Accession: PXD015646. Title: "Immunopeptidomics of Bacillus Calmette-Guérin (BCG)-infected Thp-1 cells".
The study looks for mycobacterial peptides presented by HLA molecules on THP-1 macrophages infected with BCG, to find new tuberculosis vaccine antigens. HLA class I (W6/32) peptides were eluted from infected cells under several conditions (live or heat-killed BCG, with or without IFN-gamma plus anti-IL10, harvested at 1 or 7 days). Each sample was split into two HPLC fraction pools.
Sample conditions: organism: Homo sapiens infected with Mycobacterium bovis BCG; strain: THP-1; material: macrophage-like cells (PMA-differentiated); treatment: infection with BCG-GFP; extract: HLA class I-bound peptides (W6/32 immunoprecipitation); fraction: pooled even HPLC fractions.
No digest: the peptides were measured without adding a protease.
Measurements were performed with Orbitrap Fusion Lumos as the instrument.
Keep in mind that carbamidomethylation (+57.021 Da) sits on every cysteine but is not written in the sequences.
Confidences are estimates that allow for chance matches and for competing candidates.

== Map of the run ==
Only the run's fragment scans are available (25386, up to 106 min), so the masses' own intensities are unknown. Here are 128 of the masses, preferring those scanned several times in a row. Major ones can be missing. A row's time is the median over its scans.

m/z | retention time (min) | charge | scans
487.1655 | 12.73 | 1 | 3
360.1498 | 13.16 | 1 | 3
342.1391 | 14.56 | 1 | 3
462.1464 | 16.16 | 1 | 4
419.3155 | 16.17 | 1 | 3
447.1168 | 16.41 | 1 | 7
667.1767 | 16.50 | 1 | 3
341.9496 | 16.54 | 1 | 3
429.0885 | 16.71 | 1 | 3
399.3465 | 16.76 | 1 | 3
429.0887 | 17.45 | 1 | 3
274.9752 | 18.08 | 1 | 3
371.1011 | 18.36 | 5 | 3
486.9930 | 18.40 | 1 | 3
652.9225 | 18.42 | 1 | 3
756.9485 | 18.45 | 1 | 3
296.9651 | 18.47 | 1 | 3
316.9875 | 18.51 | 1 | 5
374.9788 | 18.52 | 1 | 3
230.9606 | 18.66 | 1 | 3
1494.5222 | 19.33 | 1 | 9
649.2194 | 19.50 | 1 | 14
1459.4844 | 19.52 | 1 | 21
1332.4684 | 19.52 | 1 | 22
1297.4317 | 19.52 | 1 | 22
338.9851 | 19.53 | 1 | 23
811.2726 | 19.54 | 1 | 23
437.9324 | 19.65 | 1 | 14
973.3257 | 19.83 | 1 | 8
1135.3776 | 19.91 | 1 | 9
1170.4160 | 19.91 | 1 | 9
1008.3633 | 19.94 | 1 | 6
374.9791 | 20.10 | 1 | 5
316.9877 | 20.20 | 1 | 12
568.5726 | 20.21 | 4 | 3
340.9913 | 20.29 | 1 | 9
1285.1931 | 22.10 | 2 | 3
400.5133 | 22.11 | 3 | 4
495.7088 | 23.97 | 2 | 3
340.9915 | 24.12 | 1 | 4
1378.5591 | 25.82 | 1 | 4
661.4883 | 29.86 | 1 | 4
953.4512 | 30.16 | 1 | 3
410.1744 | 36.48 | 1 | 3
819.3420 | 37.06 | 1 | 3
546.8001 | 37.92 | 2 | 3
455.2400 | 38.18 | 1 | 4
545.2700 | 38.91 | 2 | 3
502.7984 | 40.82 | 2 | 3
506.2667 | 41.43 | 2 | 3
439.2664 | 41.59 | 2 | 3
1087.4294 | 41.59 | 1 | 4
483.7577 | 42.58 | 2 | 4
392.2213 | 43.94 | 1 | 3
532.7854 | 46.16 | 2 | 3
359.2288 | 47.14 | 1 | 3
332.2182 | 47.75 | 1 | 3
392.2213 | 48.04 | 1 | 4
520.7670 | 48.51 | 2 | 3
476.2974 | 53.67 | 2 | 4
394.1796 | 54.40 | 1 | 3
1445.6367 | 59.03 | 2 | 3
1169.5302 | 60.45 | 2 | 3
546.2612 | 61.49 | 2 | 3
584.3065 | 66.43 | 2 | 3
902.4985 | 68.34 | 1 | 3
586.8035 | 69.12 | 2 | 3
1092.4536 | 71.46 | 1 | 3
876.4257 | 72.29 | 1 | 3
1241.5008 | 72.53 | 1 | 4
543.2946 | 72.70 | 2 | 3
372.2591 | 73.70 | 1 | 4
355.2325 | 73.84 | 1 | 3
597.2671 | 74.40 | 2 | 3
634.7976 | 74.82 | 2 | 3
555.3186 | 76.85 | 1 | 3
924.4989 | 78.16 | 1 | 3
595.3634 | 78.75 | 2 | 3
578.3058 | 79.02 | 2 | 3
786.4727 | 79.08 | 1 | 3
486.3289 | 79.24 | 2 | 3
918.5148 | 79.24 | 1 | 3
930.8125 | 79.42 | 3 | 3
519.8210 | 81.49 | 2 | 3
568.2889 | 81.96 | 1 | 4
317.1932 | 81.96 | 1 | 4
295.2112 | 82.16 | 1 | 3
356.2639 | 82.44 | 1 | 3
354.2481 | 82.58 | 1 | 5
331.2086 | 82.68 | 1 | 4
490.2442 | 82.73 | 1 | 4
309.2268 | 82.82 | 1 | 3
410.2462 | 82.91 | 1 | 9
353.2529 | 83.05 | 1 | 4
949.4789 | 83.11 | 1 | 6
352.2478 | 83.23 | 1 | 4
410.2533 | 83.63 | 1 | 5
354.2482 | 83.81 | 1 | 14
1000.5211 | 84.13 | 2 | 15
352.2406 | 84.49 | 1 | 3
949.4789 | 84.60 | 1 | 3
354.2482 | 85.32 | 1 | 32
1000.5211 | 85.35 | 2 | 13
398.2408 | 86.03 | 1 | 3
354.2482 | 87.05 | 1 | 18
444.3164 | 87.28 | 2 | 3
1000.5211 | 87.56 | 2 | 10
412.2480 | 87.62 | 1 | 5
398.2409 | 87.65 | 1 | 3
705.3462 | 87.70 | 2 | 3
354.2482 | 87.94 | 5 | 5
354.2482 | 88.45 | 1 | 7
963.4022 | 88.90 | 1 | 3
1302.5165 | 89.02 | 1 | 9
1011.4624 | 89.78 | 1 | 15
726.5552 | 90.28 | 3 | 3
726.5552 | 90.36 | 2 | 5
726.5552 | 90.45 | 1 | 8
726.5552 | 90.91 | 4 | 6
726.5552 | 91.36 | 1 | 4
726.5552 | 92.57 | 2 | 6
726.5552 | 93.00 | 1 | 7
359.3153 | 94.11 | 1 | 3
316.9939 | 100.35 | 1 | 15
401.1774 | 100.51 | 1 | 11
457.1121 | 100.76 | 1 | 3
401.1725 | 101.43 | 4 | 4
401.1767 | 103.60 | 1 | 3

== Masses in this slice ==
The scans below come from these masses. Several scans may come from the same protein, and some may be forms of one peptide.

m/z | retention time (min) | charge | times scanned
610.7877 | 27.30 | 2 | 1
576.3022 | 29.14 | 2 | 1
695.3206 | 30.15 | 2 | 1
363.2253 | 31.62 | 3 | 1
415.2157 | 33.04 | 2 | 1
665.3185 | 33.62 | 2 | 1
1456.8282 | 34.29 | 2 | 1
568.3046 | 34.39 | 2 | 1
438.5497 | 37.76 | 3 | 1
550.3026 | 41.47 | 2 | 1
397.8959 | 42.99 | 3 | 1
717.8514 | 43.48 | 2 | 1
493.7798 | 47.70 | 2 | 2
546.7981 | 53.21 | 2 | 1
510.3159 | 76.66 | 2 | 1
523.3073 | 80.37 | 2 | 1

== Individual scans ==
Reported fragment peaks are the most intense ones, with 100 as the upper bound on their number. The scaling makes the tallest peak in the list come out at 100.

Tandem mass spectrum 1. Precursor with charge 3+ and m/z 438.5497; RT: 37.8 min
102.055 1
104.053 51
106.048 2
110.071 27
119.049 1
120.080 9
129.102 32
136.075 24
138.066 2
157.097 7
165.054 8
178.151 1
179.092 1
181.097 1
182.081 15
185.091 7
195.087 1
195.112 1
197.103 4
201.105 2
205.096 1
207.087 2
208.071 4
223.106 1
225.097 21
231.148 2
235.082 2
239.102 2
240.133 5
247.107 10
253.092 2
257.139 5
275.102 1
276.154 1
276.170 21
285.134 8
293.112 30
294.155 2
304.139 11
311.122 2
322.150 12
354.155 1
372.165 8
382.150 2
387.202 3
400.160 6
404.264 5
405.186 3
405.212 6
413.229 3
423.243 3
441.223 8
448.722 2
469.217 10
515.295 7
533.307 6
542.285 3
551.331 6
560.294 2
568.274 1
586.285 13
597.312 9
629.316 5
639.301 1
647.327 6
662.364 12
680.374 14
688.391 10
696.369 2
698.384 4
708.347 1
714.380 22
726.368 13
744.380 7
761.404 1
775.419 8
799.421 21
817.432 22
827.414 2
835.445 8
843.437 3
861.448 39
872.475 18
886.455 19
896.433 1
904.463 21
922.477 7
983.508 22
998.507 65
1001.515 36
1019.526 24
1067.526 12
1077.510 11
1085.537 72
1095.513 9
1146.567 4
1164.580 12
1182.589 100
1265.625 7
Candidate: MPSHFKFKEY (prob. 0.99)
Protein: Phosphatidylinositol 5-phosphate 4-kinase type-2 alpha (PIP4K2A, P48426, Homo sapiens)
Fragment annotation: 102.055 E immonium, 104.053 M immonium, 110.071 H immonium, 120.080 F immonium, 136.075 Y immonium, 157.097 internal PS-CO, 182.081 y1, 185.091 internal PS, 197.103 internal SH-CO, 201.105 a2, 207.087 internal SH-H2O, 225.097 internal SH, 276.170 internal FK, 285.134 y4-NH3++, 293.112 y2-H2O, 304.139 internal PSH-H2O, 311.122 y2, 322.150 internal PSH, 354.155 internal SHF-H2O, 372.165 internal SHF, 387.202 internal FKE-H2O, 404.264 internal KFK, 405.212 internal FKE, 413.229 internal HFK, 469.217 internal PSHF, 533.307 internal KFKE, 551.331 internal FKFK, 560.294 internal HFKF, 568.274 y4-H2O, 586.285 y4, 597.312 internal PSHFK, 696.369 y5-H2O, 714.380 y5, 744.380 internal PSHFKF, 843.437 y6-H2O, 861.448 y6, 998.507 y7, 1067.526 y8-H2O, 1085.537 y8, 1164.580 y9-H2O, 1182.589 y9

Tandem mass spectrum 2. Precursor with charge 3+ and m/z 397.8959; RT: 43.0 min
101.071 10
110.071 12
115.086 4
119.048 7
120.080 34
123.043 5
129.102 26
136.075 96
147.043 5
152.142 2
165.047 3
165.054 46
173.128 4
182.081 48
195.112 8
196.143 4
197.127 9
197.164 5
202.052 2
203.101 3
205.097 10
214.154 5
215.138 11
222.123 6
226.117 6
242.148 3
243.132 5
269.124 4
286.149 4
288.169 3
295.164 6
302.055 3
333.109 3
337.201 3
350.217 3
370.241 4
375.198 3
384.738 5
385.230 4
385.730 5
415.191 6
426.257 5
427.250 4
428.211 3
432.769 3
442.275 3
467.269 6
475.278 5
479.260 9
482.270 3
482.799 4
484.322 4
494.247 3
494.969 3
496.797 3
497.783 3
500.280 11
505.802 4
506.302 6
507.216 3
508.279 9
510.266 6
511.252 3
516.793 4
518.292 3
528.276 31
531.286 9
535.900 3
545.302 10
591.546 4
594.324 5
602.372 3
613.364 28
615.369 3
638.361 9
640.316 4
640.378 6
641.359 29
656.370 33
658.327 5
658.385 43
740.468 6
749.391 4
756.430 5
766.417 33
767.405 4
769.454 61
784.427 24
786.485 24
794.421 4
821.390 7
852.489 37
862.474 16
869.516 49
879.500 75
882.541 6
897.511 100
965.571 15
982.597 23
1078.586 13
Candidate: LERELKQLY (prob. 0.99)
Protein: Actin-related protein 2 (ACTR2, P61160, Homo sapiens)
Fragment annotation: 101.071 Q immonium, 136.075 Y immonium, 182.081 y1, 215.138 a2, 243.132 b2, 295.164 y2, 370.241 internal LKQ, 385.230 b6++, 415.191 internal ERE, 475.278 y7++, 496.797 b8-H2O++, 500.280 a4, 505.802 b8++, 510.266 b4-H2O, 511.252 b4-NH3, 528.276 b4, 531.286 y8-NH3++, 613.364 a5, 641.359 b5, 769.454 b6, 869.516 a7, 879.500 b7-H2O, 897.511 b7, 1078.586 y8

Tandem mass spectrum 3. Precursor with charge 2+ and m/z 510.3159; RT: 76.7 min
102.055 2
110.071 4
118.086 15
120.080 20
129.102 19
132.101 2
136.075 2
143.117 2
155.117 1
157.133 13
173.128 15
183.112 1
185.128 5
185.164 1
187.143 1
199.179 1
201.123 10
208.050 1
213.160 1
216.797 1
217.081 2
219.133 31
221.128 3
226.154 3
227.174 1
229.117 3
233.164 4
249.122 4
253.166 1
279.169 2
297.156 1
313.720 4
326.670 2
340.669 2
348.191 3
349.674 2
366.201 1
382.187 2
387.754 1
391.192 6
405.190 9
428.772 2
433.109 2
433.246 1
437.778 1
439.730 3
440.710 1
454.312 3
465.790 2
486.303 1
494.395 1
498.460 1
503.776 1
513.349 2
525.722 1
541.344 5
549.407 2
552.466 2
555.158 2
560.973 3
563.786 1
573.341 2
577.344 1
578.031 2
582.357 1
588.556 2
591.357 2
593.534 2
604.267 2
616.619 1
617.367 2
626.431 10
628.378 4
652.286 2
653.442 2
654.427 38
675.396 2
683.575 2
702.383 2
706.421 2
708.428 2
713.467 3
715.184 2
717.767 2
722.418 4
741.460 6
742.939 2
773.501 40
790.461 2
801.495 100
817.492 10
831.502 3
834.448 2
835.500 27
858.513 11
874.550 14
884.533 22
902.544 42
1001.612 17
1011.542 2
Candidate: ALLRSLFTV (prob. 0.99)
Protein: Nipped-B-like protein (NIPBL, Q6KC79, Homo sapiens)
Fragment annotation: 118.086 y1, 120.080 F immonium, 157.133 a2, 185.128 b2, 199.179 internal LL-CO, 201.123 y2-H2O, 219.133 y2, 221.128 internal FT-CO, 227.174 internal LL, 249.122 internal FT, 348.191 y3-H2O, 366.201 y3, 454.312 b4, 465.790 y8-H2O++, 513.349 a5, 541.344 b5, 626.431 a6, 654.427 b6, 722.418 y6, 773.501 a7, 801.495 b7, 817.492 y7-H2O, 835.500 y7, 874.550 a8, 884.533 b8-H2O, 902.544 b8

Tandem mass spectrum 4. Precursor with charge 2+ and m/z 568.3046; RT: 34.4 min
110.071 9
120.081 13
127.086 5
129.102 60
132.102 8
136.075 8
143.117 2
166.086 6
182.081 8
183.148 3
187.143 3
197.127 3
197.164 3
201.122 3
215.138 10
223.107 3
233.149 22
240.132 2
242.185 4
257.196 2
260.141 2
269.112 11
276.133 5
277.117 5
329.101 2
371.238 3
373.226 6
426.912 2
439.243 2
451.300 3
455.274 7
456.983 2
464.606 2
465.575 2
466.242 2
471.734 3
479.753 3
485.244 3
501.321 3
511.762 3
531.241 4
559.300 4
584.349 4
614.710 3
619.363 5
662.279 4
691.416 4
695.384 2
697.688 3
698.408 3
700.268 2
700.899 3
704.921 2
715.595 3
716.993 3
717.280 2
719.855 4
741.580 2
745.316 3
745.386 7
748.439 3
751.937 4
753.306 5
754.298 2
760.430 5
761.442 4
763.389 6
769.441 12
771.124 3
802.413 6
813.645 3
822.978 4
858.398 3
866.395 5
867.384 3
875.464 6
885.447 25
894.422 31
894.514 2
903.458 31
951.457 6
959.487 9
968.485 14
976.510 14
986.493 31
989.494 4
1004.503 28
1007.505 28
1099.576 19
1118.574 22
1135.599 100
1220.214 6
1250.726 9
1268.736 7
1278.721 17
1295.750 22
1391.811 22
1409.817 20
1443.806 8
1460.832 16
Candidate: KLMKEDGTTL (prob. 0.99)
Protein: Dedicator of cytokinesis protein 2 (DOCK2, Q92608, Homo sapiens)
Fragment annotation: 132.102 y1, 215.138 y2-H2O, 233.149 y2, 242.185 b2, 373.226 b3, 501.321 b4, 559.300 prec-H2O++, 745.386 b6, 802.413 b7, 875.464 a8, 885.447 b8-H2O, 894.422 y8, 903.458 b8, 976.510 a9, 986.493 b9-H2O, 989.494 y9-H2O, 1004.503 b9, 1007.505 y9, 1135.599 prec

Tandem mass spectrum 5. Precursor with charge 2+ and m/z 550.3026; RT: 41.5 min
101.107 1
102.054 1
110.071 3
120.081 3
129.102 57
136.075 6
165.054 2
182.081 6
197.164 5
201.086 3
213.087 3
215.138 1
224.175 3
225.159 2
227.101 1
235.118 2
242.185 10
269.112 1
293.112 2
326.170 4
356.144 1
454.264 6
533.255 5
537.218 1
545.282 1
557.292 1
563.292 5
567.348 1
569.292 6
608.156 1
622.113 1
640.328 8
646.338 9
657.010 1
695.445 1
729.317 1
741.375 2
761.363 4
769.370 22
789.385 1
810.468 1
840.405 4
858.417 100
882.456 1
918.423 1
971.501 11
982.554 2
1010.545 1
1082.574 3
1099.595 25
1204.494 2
Candidate: KLPDLKDAEA (prob. 0.99)
Protein: Mitochondrial import receptor subunit TOM20 homolog (TOMM20, Q15388, Homo sapiens)
Fragment annotation: 101.107 a1, 102.054 E immonium, 201.086 y2-H2O, 213.087 internal PD, 224.175 b2-H2O, 225.159 b2-NH3, 242.185 b2, 326.170 internal LPD, 454.264 b4, 533.255 y5, 567.348 b5, 569.292 internal PDLKD, 640.328 internal PDLKDA, 646.338 y6, 695.445 b6, 761.363 y7, 810.468 b7, 840.405 y8-H2O, 858.417 y8, 971.501 y9, 982.554 a9, 1010.545 b9, 1099.595 prec

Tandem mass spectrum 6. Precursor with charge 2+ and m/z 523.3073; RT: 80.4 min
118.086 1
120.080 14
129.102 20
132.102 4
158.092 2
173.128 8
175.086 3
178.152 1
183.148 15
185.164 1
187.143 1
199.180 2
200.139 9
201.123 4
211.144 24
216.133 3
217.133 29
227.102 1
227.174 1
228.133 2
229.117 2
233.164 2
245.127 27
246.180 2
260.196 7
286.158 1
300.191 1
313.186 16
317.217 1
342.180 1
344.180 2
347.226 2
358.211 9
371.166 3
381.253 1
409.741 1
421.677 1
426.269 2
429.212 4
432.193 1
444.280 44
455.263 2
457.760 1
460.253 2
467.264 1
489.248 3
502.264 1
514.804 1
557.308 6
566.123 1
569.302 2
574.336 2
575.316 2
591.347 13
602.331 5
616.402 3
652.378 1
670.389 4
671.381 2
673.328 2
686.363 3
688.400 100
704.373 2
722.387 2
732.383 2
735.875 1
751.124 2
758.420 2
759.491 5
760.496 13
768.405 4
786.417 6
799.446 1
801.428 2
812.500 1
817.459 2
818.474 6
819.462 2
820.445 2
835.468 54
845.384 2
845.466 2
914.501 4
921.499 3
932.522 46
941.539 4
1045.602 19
Candidate: LPFPFPSKL (prob. 0.99)
Protein: Integrator complex subunit 14 (INTS14, Q96SY0, Homo sapiens)
Fragment annotation: 120.080 F immonium, 132.102 y1, 183.148 a2, 211.144 b2, 216.133 internal SK, 217.133 internal PF-CO, 245.127 internal PF, 260.196 y2, 313.186 internal PSK, 342.180 internal PFP, 347.226 y3, 358.211 b3, 426.269 y4-H2O, 429.212 internal PFPS, 444.280 y4, 455.263 b4, 457.760 b8++, 460.253 internal FPSK, 489.248 internal PFPF, 557.308 internal PFPSK, 574.336 a5, 591.347 y5, 602.331 b5, 670.389 y6-H2O, 673.328 internal PFPFPS, 688.400 y6, 758.420 a7, 768.405 b7-H2O, 786.417 b7, 817.459 y7-H2O, 835.468 y7, 914.501 b8, 932.522 y8, 1045.602 prec

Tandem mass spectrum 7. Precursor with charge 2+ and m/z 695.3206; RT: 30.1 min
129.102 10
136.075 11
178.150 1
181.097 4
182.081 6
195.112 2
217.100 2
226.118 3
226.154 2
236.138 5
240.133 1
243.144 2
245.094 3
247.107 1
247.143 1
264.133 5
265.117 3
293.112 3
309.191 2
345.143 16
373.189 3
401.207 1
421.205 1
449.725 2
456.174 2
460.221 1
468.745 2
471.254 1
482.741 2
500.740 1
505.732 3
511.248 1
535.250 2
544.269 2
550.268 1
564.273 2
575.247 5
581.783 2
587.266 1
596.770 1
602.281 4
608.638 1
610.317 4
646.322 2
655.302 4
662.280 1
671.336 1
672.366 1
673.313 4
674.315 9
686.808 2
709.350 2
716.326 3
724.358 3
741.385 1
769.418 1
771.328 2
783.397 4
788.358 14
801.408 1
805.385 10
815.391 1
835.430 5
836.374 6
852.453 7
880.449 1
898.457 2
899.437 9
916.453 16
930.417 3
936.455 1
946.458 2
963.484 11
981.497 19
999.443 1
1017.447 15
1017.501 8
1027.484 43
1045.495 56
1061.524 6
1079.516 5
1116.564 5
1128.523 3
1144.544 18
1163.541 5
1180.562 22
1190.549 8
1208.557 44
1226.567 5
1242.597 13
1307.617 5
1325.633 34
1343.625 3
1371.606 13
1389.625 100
Candidate: M[+15.9949]PKSDVNKEYY (prob. 0.99)
Protein: Pre-mRNA-splicing factor RBM22 (RBM22, Q9NW64, Homo sapiens)
Fragment annotation: 136.075 Y immonium, 181.097 b2-CH4SO, 182.081 y1, 217.100 a2, 226.154 internal PK, 243.144 internal NK, 245.094 b2, 265.117 internal EY-CO, 293.112 internal EY, 309.191 b3-CH4SO, 345.143 y2, 373.189 b3, 421.205 internal KEY, 449.725 b8-H2O++, 456.174 y3-H2O, 460.221 b4, 471.254 internal VNKE, 511.248 b5-CH4SO, 535.250 internal NKEY, 564.273 y9-H2O++, 575.247 b5, 602.281 y4, 610.317 b6-CH4SO, 646.322 a6, 674.315 b6, 686.808 prec-NH3++, 716.326 y5, 724.358 b7-CH4SO, 771.328 b7-NH3, 788.358 b7, 815.391 y6, 852.453 b8-CH4SO, 916.453 b8, 930.417 y7, 981.497 b9-CH4SO, 999.443 y8-H2O, 1017.447 y8, 1017.501 a9, 1027.484 b9-H2O, 1045.495 b9, 1128.523 y9-NH3, 1180.562 a10, 1190.549 b10-H2O, 1208.557 b10, 1242.597 y10, 1389.625 prec

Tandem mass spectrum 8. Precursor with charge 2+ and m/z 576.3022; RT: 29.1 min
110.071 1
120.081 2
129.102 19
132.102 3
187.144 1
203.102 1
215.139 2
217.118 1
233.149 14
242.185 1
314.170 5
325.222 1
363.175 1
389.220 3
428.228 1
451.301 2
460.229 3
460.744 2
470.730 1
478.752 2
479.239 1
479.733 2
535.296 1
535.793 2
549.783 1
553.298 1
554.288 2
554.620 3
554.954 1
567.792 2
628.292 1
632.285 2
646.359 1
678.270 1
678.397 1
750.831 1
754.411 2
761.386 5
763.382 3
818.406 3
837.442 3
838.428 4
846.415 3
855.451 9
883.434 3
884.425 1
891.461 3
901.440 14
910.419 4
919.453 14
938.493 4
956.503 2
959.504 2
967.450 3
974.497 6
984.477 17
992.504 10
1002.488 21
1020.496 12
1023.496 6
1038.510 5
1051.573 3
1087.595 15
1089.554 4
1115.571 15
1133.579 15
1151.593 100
Against scan 4, this peptide measures about 16.00 Da heavier. The peaks in common include scan 4's b2, y1 and y2. Shifted by that mass: that scan's b3 to 389.220, b6 to 761.386, b7 to 818.406, b8 to 919.453, b9 to 1020.496.
Candidate: KLM[+15.9949]KEDGTTL (prob. 0.99)
Protein: Dedicator of cytokinesis protein 2 (DOCK2, Q92608, Homo sapiens)
Fragment annotation: 132.102 y1, 215.139 y2-H2O, 233.149 y2, 242.185 b2, 325.222 b3-CH4SO, 389.220 b3, 460.229 b8++, 567.792 prec-NH3++, 646.359 b5, 754.411 b7-CH4SO, 761.386 b6, 763.382 y7, 818.406 b7, 846.415 y8-CH4SO, 855.451 b8-CH4SO, 891.461 a8, 901.440 b8-H2O, 910.419 y8, 919.453 b8, 956.503 b9-CH4SO, 959.504 y9-CH4SO, 992.504 a9, 1002.488 b9-H2O, 1020.496 b9, 1023.496 y9, 1151.593 prec

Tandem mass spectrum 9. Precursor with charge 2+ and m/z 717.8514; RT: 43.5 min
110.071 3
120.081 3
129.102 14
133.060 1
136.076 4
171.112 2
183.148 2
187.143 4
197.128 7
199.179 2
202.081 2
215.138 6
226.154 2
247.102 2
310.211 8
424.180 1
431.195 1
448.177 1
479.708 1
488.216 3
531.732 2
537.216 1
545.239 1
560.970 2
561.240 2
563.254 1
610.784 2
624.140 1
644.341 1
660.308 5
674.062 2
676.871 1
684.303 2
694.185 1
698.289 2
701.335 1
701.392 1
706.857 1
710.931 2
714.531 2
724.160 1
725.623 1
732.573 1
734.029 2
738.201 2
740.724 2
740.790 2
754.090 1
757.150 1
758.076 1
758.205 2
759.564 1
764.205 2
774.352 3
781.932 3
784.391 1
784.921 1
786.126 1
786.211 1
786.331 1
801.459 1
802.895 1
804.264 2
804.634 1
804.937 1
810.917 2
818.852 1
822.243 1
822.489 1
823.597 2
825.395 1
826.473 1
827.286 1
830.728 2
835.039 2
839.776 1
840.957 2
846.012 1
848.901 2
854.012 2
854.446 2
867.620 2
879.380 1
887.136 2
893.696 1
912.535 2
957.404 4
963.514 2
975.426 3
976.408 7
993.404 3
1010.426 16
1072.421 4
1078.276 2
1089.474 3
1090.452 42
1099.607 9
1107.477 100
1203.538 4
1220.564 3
Candidate: LTLPPNDHVNSNN (prob. 0.99)
Protein: Low affinity immunoglobulin gamma Fc region receptor II-c (FCGR2C, P31995, Homo sapiens) (or a close relative)
Fragment annotation: 110.071 H immonium, 133.060 y1, 187.143 a2, 197.128 b2-H2O, 202.081 internal NS, 215.138 b2, 247.102 y2, 310.211 b3-H2O, 424.180 internal PPND, 448.177 y4, 545.239 y10-H2O++, 561.240 internal PPNDH, 563.254 internal PNDHV, 610.784 y11++, 660.308 internal PPNDHV, 684.303 y6, 993.404 y9-NH3, 1010.426 y9, 1089.474 y10-H2O, 1090.452 y10-NH3, 1107.477 y10, 1203.538 y11-NH3, 1220.564 y11

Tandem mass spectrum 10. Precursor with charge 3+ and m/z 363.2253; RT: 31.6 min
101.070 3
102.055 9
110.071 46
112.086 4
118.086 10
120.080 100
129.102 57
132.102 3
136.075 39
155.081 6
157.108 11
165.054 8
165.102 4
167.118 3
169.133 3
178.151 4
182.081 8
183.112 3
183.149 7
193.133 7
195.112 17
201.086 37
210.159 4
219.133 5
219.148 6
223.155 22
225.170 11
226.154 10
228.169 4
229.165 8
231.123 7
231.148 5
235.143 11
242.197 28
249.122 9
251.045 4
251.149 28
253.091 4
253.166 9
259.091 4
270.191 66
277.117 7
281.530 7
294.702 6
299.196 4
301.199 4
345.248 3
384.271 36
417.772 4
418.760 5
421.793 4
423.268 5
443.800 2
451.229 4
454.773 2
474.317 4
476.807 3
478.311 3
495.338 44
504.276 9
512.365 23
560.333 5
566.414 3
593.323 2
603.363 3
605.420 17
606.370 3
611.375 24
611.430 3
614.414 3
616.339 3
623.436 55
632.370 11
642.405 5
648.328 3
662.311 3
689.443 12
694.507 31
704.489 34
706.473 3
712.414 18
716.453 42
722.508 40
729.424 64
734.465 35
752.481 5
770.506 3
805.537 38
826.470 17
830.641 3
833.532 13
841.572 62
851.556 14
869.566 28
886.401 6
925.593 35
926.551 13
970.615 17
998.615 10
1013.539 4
Candidate: RLPKKVFEA (prob. 0.99)
Protein: Beta-secretase 1 (BACE1, P56817, Homo sapiens)
Fragment annotation: 102.055 E immonium, 112.086 R-NH3 immonium, 120.080 F immonium, 201.086 y2-H2O, 242.197 a2, 253.166 b2-NH3, 270.191 b2, 478.311 b4-NH3, 495.338 b4, 504.276 internal KVFE, 593.323 y5, 605.420 b5-H2O, 623.436 b5, 694.507 a6, 704.489 b6-H2O, 722.508 b6, 729.424 internal PKKVFE, 841.572 a7, 851.556 b7-H2O, 869.566 b7, 970.615 a8, 998.615 b8

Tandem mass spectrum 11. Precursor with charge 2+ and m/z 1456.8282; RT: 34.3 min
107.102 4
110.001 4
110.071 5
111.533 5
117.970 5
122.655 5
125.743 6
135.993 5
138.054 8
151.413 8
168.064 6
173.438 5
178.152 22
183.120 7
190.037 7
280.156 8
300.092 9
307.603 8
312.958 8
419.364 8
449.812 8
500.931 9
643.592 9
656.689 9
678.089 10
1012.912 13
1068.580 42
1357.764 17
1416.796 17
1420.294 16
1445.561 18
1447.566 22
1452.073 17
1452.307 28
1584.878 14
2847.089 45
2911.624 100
Candidate: unassigned

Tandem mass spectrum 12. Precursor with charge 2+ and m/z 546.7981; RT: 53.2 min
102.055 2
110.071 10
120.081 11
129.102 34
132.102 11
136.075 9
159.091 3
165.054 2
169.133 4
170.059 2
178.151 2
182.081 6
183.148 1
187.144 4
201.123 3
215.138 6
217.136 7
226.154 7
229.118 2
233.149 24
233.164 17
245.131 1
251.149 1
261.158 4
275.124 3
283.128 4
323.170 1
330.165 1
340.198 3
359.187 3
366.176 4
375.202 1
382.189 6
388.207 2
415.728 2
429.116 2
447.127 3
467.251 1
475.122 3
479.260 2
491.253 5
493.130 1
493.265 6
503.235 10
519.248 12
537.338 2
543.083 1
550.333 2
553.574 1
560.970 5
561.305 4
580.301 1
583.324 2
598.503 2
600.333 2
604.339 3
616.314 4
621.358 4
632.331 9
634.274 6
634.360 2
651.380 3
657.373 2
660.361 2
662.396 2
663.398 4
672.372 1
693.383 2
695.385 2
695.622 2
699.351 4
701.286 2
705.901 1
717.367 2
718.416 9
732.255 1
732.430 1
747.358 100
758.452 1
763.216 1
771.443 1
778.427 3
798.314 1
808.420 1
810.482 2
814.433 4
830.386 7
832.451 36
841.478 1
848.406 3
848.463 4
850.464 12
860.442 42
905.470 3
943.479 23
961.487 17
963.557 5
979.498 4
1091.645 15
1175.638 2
Candidate: IMHHIDITL (prob. 0.99)
Protein: Nipped-B-like protein (NIPBL, Q6KC79, Homo sapiens)
Fragment annotation: 110.071 H immonium, 132.102 y1, 201.123 internal ID-CO, 215.138 y2-H2O, 217.136 a2, 229.118 internal ID, 233.149 y2, 245.131 b2, 251.149 internal HI, 275.124 internal HH, 330.165 internal DIT, 366.176 internal HID, 382.189 b3, 388.207 internal HHI, 415.728 y7-H2O++, 479.260 internal HIDI, 491.253 a4, 503.235 internal HHID, 519.248 b4, 604.339 a5, 632.331 b5, 747.358 b6, 832.451 a7, 848.463 y7, 860.442 b7, 943.479 b8-H2O, 961.487 b8, 979.498 y8

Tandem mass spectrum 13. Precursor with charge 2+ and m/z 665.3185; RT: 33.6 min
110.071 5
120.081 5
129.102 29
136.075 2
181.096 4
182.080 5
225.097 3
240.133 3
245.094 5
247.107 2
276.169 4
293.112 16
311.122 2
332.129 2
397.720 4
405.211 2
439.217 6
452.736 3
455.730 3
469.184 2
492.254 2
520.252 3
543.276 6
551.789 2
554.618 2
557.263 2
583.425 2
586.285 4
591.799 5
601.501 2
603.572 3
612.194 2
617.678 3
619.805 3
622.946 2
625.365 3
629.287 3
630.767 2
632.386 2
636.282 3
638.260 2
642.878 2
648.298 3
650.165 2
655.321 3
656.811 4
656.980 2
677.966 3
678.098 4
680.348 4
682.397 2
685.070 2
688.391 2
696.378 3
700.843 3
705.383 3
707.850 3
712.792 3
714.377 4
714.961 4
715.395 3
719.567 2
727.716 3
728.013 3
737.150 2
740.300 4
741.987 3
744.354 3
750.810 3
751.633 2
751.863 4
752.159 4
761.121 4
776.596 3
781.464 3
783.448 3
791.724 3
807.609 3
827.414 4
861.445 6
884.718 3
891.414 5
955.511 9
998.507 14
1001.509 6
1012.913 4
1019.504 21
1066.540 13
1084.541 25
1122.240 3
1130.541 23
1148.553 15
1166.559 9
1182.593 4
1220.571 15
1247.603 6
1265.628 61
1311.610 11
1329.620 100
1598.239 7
Relative to scan 1, this peptide measures about 16.00 Da heavier. Recurring here: that scan's y1, y2, y4, y5, y6, y7 and y9.
Candidate: M[+15.9949]PSHFKFKEY (prob. 0.99)
Protein: Phosphatidylinositol 5-phosphate 4-kinase type-2 alpha (PIP4K2A, P48426, Homo sapiens)
Fragment annotation: 110.071 H immonium, 120.081 F immonium, 136.075 Y immonium, 181.096 b2-CH4SO, 182.080 y1, 245.094 b2, 293.112 y2-H2O, 311.122 y2, 332.129 b3, 405.211 internal FKE, 439.217 y3, 469.184 b4, 543.276 y8++, 586.285 y4, 591.799 y9++, 656.811 prec-NH3++, 680.348 b6-CH4SO, 714.377 y5, 744.354 b6, 827.414 b7-CH4SO, 861.445 y6, 891.414 b7, 955.511 b8-CH4SO, 998.507 y7, 1001.509 b8-H2O, 1019.504 b8, 1130.541 b9-H2O, 1148.553 b9, 1182.593 y9, 1329.620 prec

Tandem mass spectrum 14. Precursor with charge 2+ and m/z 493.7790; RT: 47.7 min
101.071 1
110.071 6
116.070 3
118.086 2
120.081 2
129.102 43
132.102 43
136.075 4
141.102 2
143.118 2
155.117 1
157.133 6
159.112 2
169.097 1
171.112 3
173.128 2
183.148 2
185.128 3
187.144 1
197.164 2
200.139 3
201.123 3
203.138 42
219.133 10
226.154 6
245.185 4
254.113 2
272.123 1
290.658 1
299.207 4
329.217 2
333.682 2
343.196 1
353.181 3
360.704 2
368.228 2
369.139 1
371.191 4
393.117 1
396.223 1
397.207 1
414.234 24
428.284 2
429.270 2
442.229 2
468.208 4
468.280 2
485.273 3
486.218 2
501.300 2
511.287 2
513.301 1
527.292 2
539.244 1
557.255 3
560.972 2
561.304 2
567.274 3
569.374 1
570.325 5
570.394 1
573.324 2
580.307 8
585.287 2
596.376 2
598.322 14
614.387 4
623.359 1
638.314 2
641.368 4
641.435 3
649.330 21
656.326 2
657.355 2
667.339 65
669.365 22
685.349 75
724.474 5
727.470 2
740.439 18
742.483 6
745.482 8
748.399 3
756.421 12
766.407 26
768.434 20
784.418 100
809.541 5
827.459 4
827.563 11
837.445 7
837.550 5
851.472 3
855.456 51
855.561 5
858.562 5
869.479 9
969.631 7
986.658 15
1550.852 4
Candidate: KAVDPSSVAL (prob. 0.99)
Protein: Nuclear pore membrane glycoprotein 210 (NUP210, Q8TEM1, Homo sapiens)
Fragment annotation: 132.102 y1, 143.118 internal AV-CO, 171.112 internal AV, 185.128 y2-H2O, 200.139 b2, 203.138 y2, 254.113 internal PSS-H2O, 272.123 internal PSS, 290.658 b6-H2O++, 299.207 b3, 371.191 internal PSSV, 396.223 b4-H2O, 397.207 b4-NH3, 414.234 b4, 442.229 internal PSSVA, 511.287 b5, 570.325 a6, 573.324 y6, 580.307 b6-H2O, 598.322 b6, 657.355 a7, 667.339 b7-H2O, 685.349 b7, 756.421 a8, 766.407 b8-H2O, 784.418 b8, 827.459 a9, 837.445 b9-H2O, 855.456 b9

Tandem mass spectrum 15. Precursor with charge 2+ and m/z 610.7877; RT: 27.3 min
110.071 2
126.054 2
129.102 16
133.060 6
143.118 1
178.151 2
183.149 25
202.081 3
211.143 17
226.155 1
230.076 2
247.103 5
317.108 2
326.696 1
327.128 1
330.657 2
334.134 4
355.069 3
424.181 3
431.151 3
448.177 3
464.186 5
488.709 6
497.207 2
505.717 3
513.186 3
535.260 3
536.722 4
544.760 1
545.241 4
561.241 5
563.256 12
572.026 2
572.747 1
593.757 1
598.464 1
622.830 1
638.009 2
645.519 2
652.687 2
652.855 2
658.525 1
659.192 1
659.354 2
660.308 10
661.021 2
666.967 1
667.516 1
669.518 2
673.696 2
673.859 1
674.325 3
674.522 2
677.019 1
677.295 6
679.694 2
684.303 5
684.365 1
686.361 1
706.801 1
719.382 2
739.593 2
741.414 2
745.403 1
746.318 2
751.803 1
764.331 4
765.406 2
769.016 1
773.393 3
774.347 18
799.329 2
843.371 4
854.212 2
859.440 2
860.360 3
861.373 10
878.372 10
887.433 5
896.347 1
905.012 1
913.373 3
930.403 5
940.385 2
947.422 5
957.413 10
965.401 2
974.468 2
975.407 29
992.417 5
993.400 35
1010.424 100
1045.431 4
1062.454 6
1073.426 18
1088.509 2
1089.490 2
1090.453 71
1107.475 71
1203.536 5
Relative to scan 9, this peptide measures about 214.13 Da lighter. Recurring here: that scan's y1, y2, y4, y6, y9 and y10.
Candidate: LPPNDHVNSNN (prob. 0.99)
Protein: Low affinity immunoglobulin gamma Fc region receptor II-c (FCGR2C, P31995, Homo sapiens) (or a close relative)
Fragment annotation: 110.071 H immonium, 133.060 y1, 183.149 a2, 202.081 internal NS, 211.143 b2, 230.076 y2-NH3, 247.103 y2, 317.108 y3-NH3, 327.128 internal PND, 334.134 y3, 424.181 internal PPND, 431.151 y4-NH3, 448.177 y4, 464.186 internal PNDH, 497.207 y9-NH3++, 505.717 y9++, 544.760 b10++, 545.241 y10-H2O++, 561.241 internal PPNDH, 563.256 internal PNDHV, 660.308 internal PPNDHV, 674.325 b6, 677.295 internal PNDHVN, 684.303 y6, 773.393 b7, 799.329 y7, 859.440 a8, 887.433 b8, 896.347 y8-NH3, 913.373 y8, 974.468 b9, 992.417 y9-H2O, 993.400 y9-NH3, 1010.424 y9, 1088.509 b10, 1090.453 y10-NH3, 1107.475 y10

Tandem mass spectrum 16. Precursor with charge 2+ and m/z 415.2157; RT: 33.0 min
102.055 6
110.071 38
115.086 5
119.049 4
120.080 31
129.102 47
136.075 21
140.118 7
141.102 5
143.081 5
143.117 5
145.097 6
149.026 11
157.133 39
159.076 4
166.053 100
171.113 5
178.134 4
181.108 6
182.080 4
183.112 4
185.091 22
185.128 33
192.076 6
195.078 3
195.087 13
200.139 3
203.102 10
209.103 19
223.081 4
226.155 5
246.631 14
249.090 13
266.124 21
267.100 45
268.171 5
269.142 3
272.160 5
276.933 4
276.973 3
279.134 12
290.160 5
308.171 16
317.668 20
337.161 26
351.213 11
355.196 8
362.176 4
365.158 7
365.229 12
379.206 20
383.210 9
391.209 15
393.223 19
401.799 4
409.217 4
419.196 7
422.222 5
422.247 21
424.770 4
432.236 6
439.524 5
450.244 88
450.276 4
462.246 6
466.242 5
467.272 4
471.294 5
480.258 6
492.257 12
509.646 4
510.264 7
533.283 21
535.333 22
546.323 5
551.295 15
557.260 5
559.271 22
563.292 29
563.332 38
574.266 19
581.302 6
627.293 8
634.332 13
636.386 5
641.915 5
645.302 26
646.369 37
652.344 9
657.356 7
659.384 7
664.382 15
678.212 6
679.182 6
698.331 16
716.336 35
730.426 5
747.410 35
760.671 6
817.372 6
Candidate: LAAHGLTM[+15.9949] (prob. 0.98)
Protein: Integrator complex subunit 14 (INTS14, Q96SY0, Homo sapiens)
Fragment annotation: 102.055 y1-CH4SO, 110.071 H immonium, 115.086 internal AA-CO, 143.081 internal AA, 143.117 internal GL-CO, 157.133 a2, 166.053 y1, 171.113 internal GL, 181.108 internal AH-CO, 185.128 b2, 195.087 internal HG, 203.102 y2-CH4SO, 209.103 internal AH, 249.090 y2-H2O, 266.124 internal AHG, 267.100 y2, 272.160 internal GLT, 308.171 internal HGL, 337.161 internal AAHG, 362.176 y3-H2O, 365.229 a4, 379.206 internal AHGL, 393.223 b4, 409.217 internal HGLT, 419.196 y4-H2O, 422.247 a5, 432.236 b5-H2O, 450.244 b5, 510.264 y5-CH4SO, 535.333 a6, 563.332 b6, 574.266 y5, 581.302 y6-CH4SO, 627.293 y6-H2O, 645.302 y6, 646.369 b7-H2O, 652.344 y7-CH4SO, 664.382 b7, 698.331 y7-H2O, 716.336 y7

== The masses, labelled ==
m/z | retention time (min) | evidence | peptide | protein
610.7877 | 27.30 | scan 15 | LPPNDHVNSNN | FCGR2C (or a close relative)
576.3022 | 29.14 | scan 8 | KLM[+15.9949]KEDGTTL | DOCK2
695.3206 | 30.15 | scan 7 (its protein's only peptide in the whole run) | M[+15.9949]PKSDVNKEYY | RBM22 (rests on one peptide)
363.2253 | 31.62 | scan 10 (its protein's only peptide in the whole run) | RLPKKVFEA | BACE1 (rests on one peptide)
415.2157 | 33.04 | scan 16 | LAAHGLTM[+15.9949] | INTS14
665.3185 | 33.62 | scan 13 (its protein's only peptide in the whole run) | M[+15.9949]PSHFKFKEY | PIP4K2A (rests on one peptide)
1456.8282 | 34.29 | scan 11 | not assigned | -
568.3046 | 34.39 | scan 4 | KLMKEDGTTL | DOCK2
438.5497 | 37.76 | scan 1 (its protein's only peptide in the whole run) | MPSHFKFKEY | PIP4K2A (rests on one peptide)
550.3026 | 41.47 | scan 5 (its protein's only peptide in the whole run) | KLPDLKDAEA | TOMM20 (rests on one peptide)
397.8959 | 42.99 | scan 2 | LERELKQLY | ACTR2
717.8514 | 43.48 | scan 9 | LTLPPNDHVNSNN | FCGR2C (or a close relative)
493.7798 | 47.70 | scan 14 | KAVDPSSVAL | NUP210
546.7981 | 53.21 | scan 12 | IMHHIDITL | NIPBL
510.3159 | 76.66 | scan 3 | ALLRSLFTV | NIPBL
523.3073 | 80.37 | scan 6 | LPFPFPSKL | INTS14

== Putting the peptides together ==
- Scans 3 and 12: 2 peptides of Nipped-B-like protein (NIPBL, Q6KC79, Homo sapiens). These scans cover residues 2139-2147 and 2449-2457 of its 2804 residues.
- Scans 6 and 16: 2 peptides of Integrator complex subunit 14 (INTS14, Q96SY0, Homo sapiens). These scans cover residues 30-37 and 144-152 of its 518 residues.
- Scans 9 and 15: 2 peptides of Low affinity immunoglobulin gamma Fc region receptor II-c (FCGR2C, P31995, Homo sapiens). These scans cover residues 311-323 of its 323 residues. Each could also come from a close relative.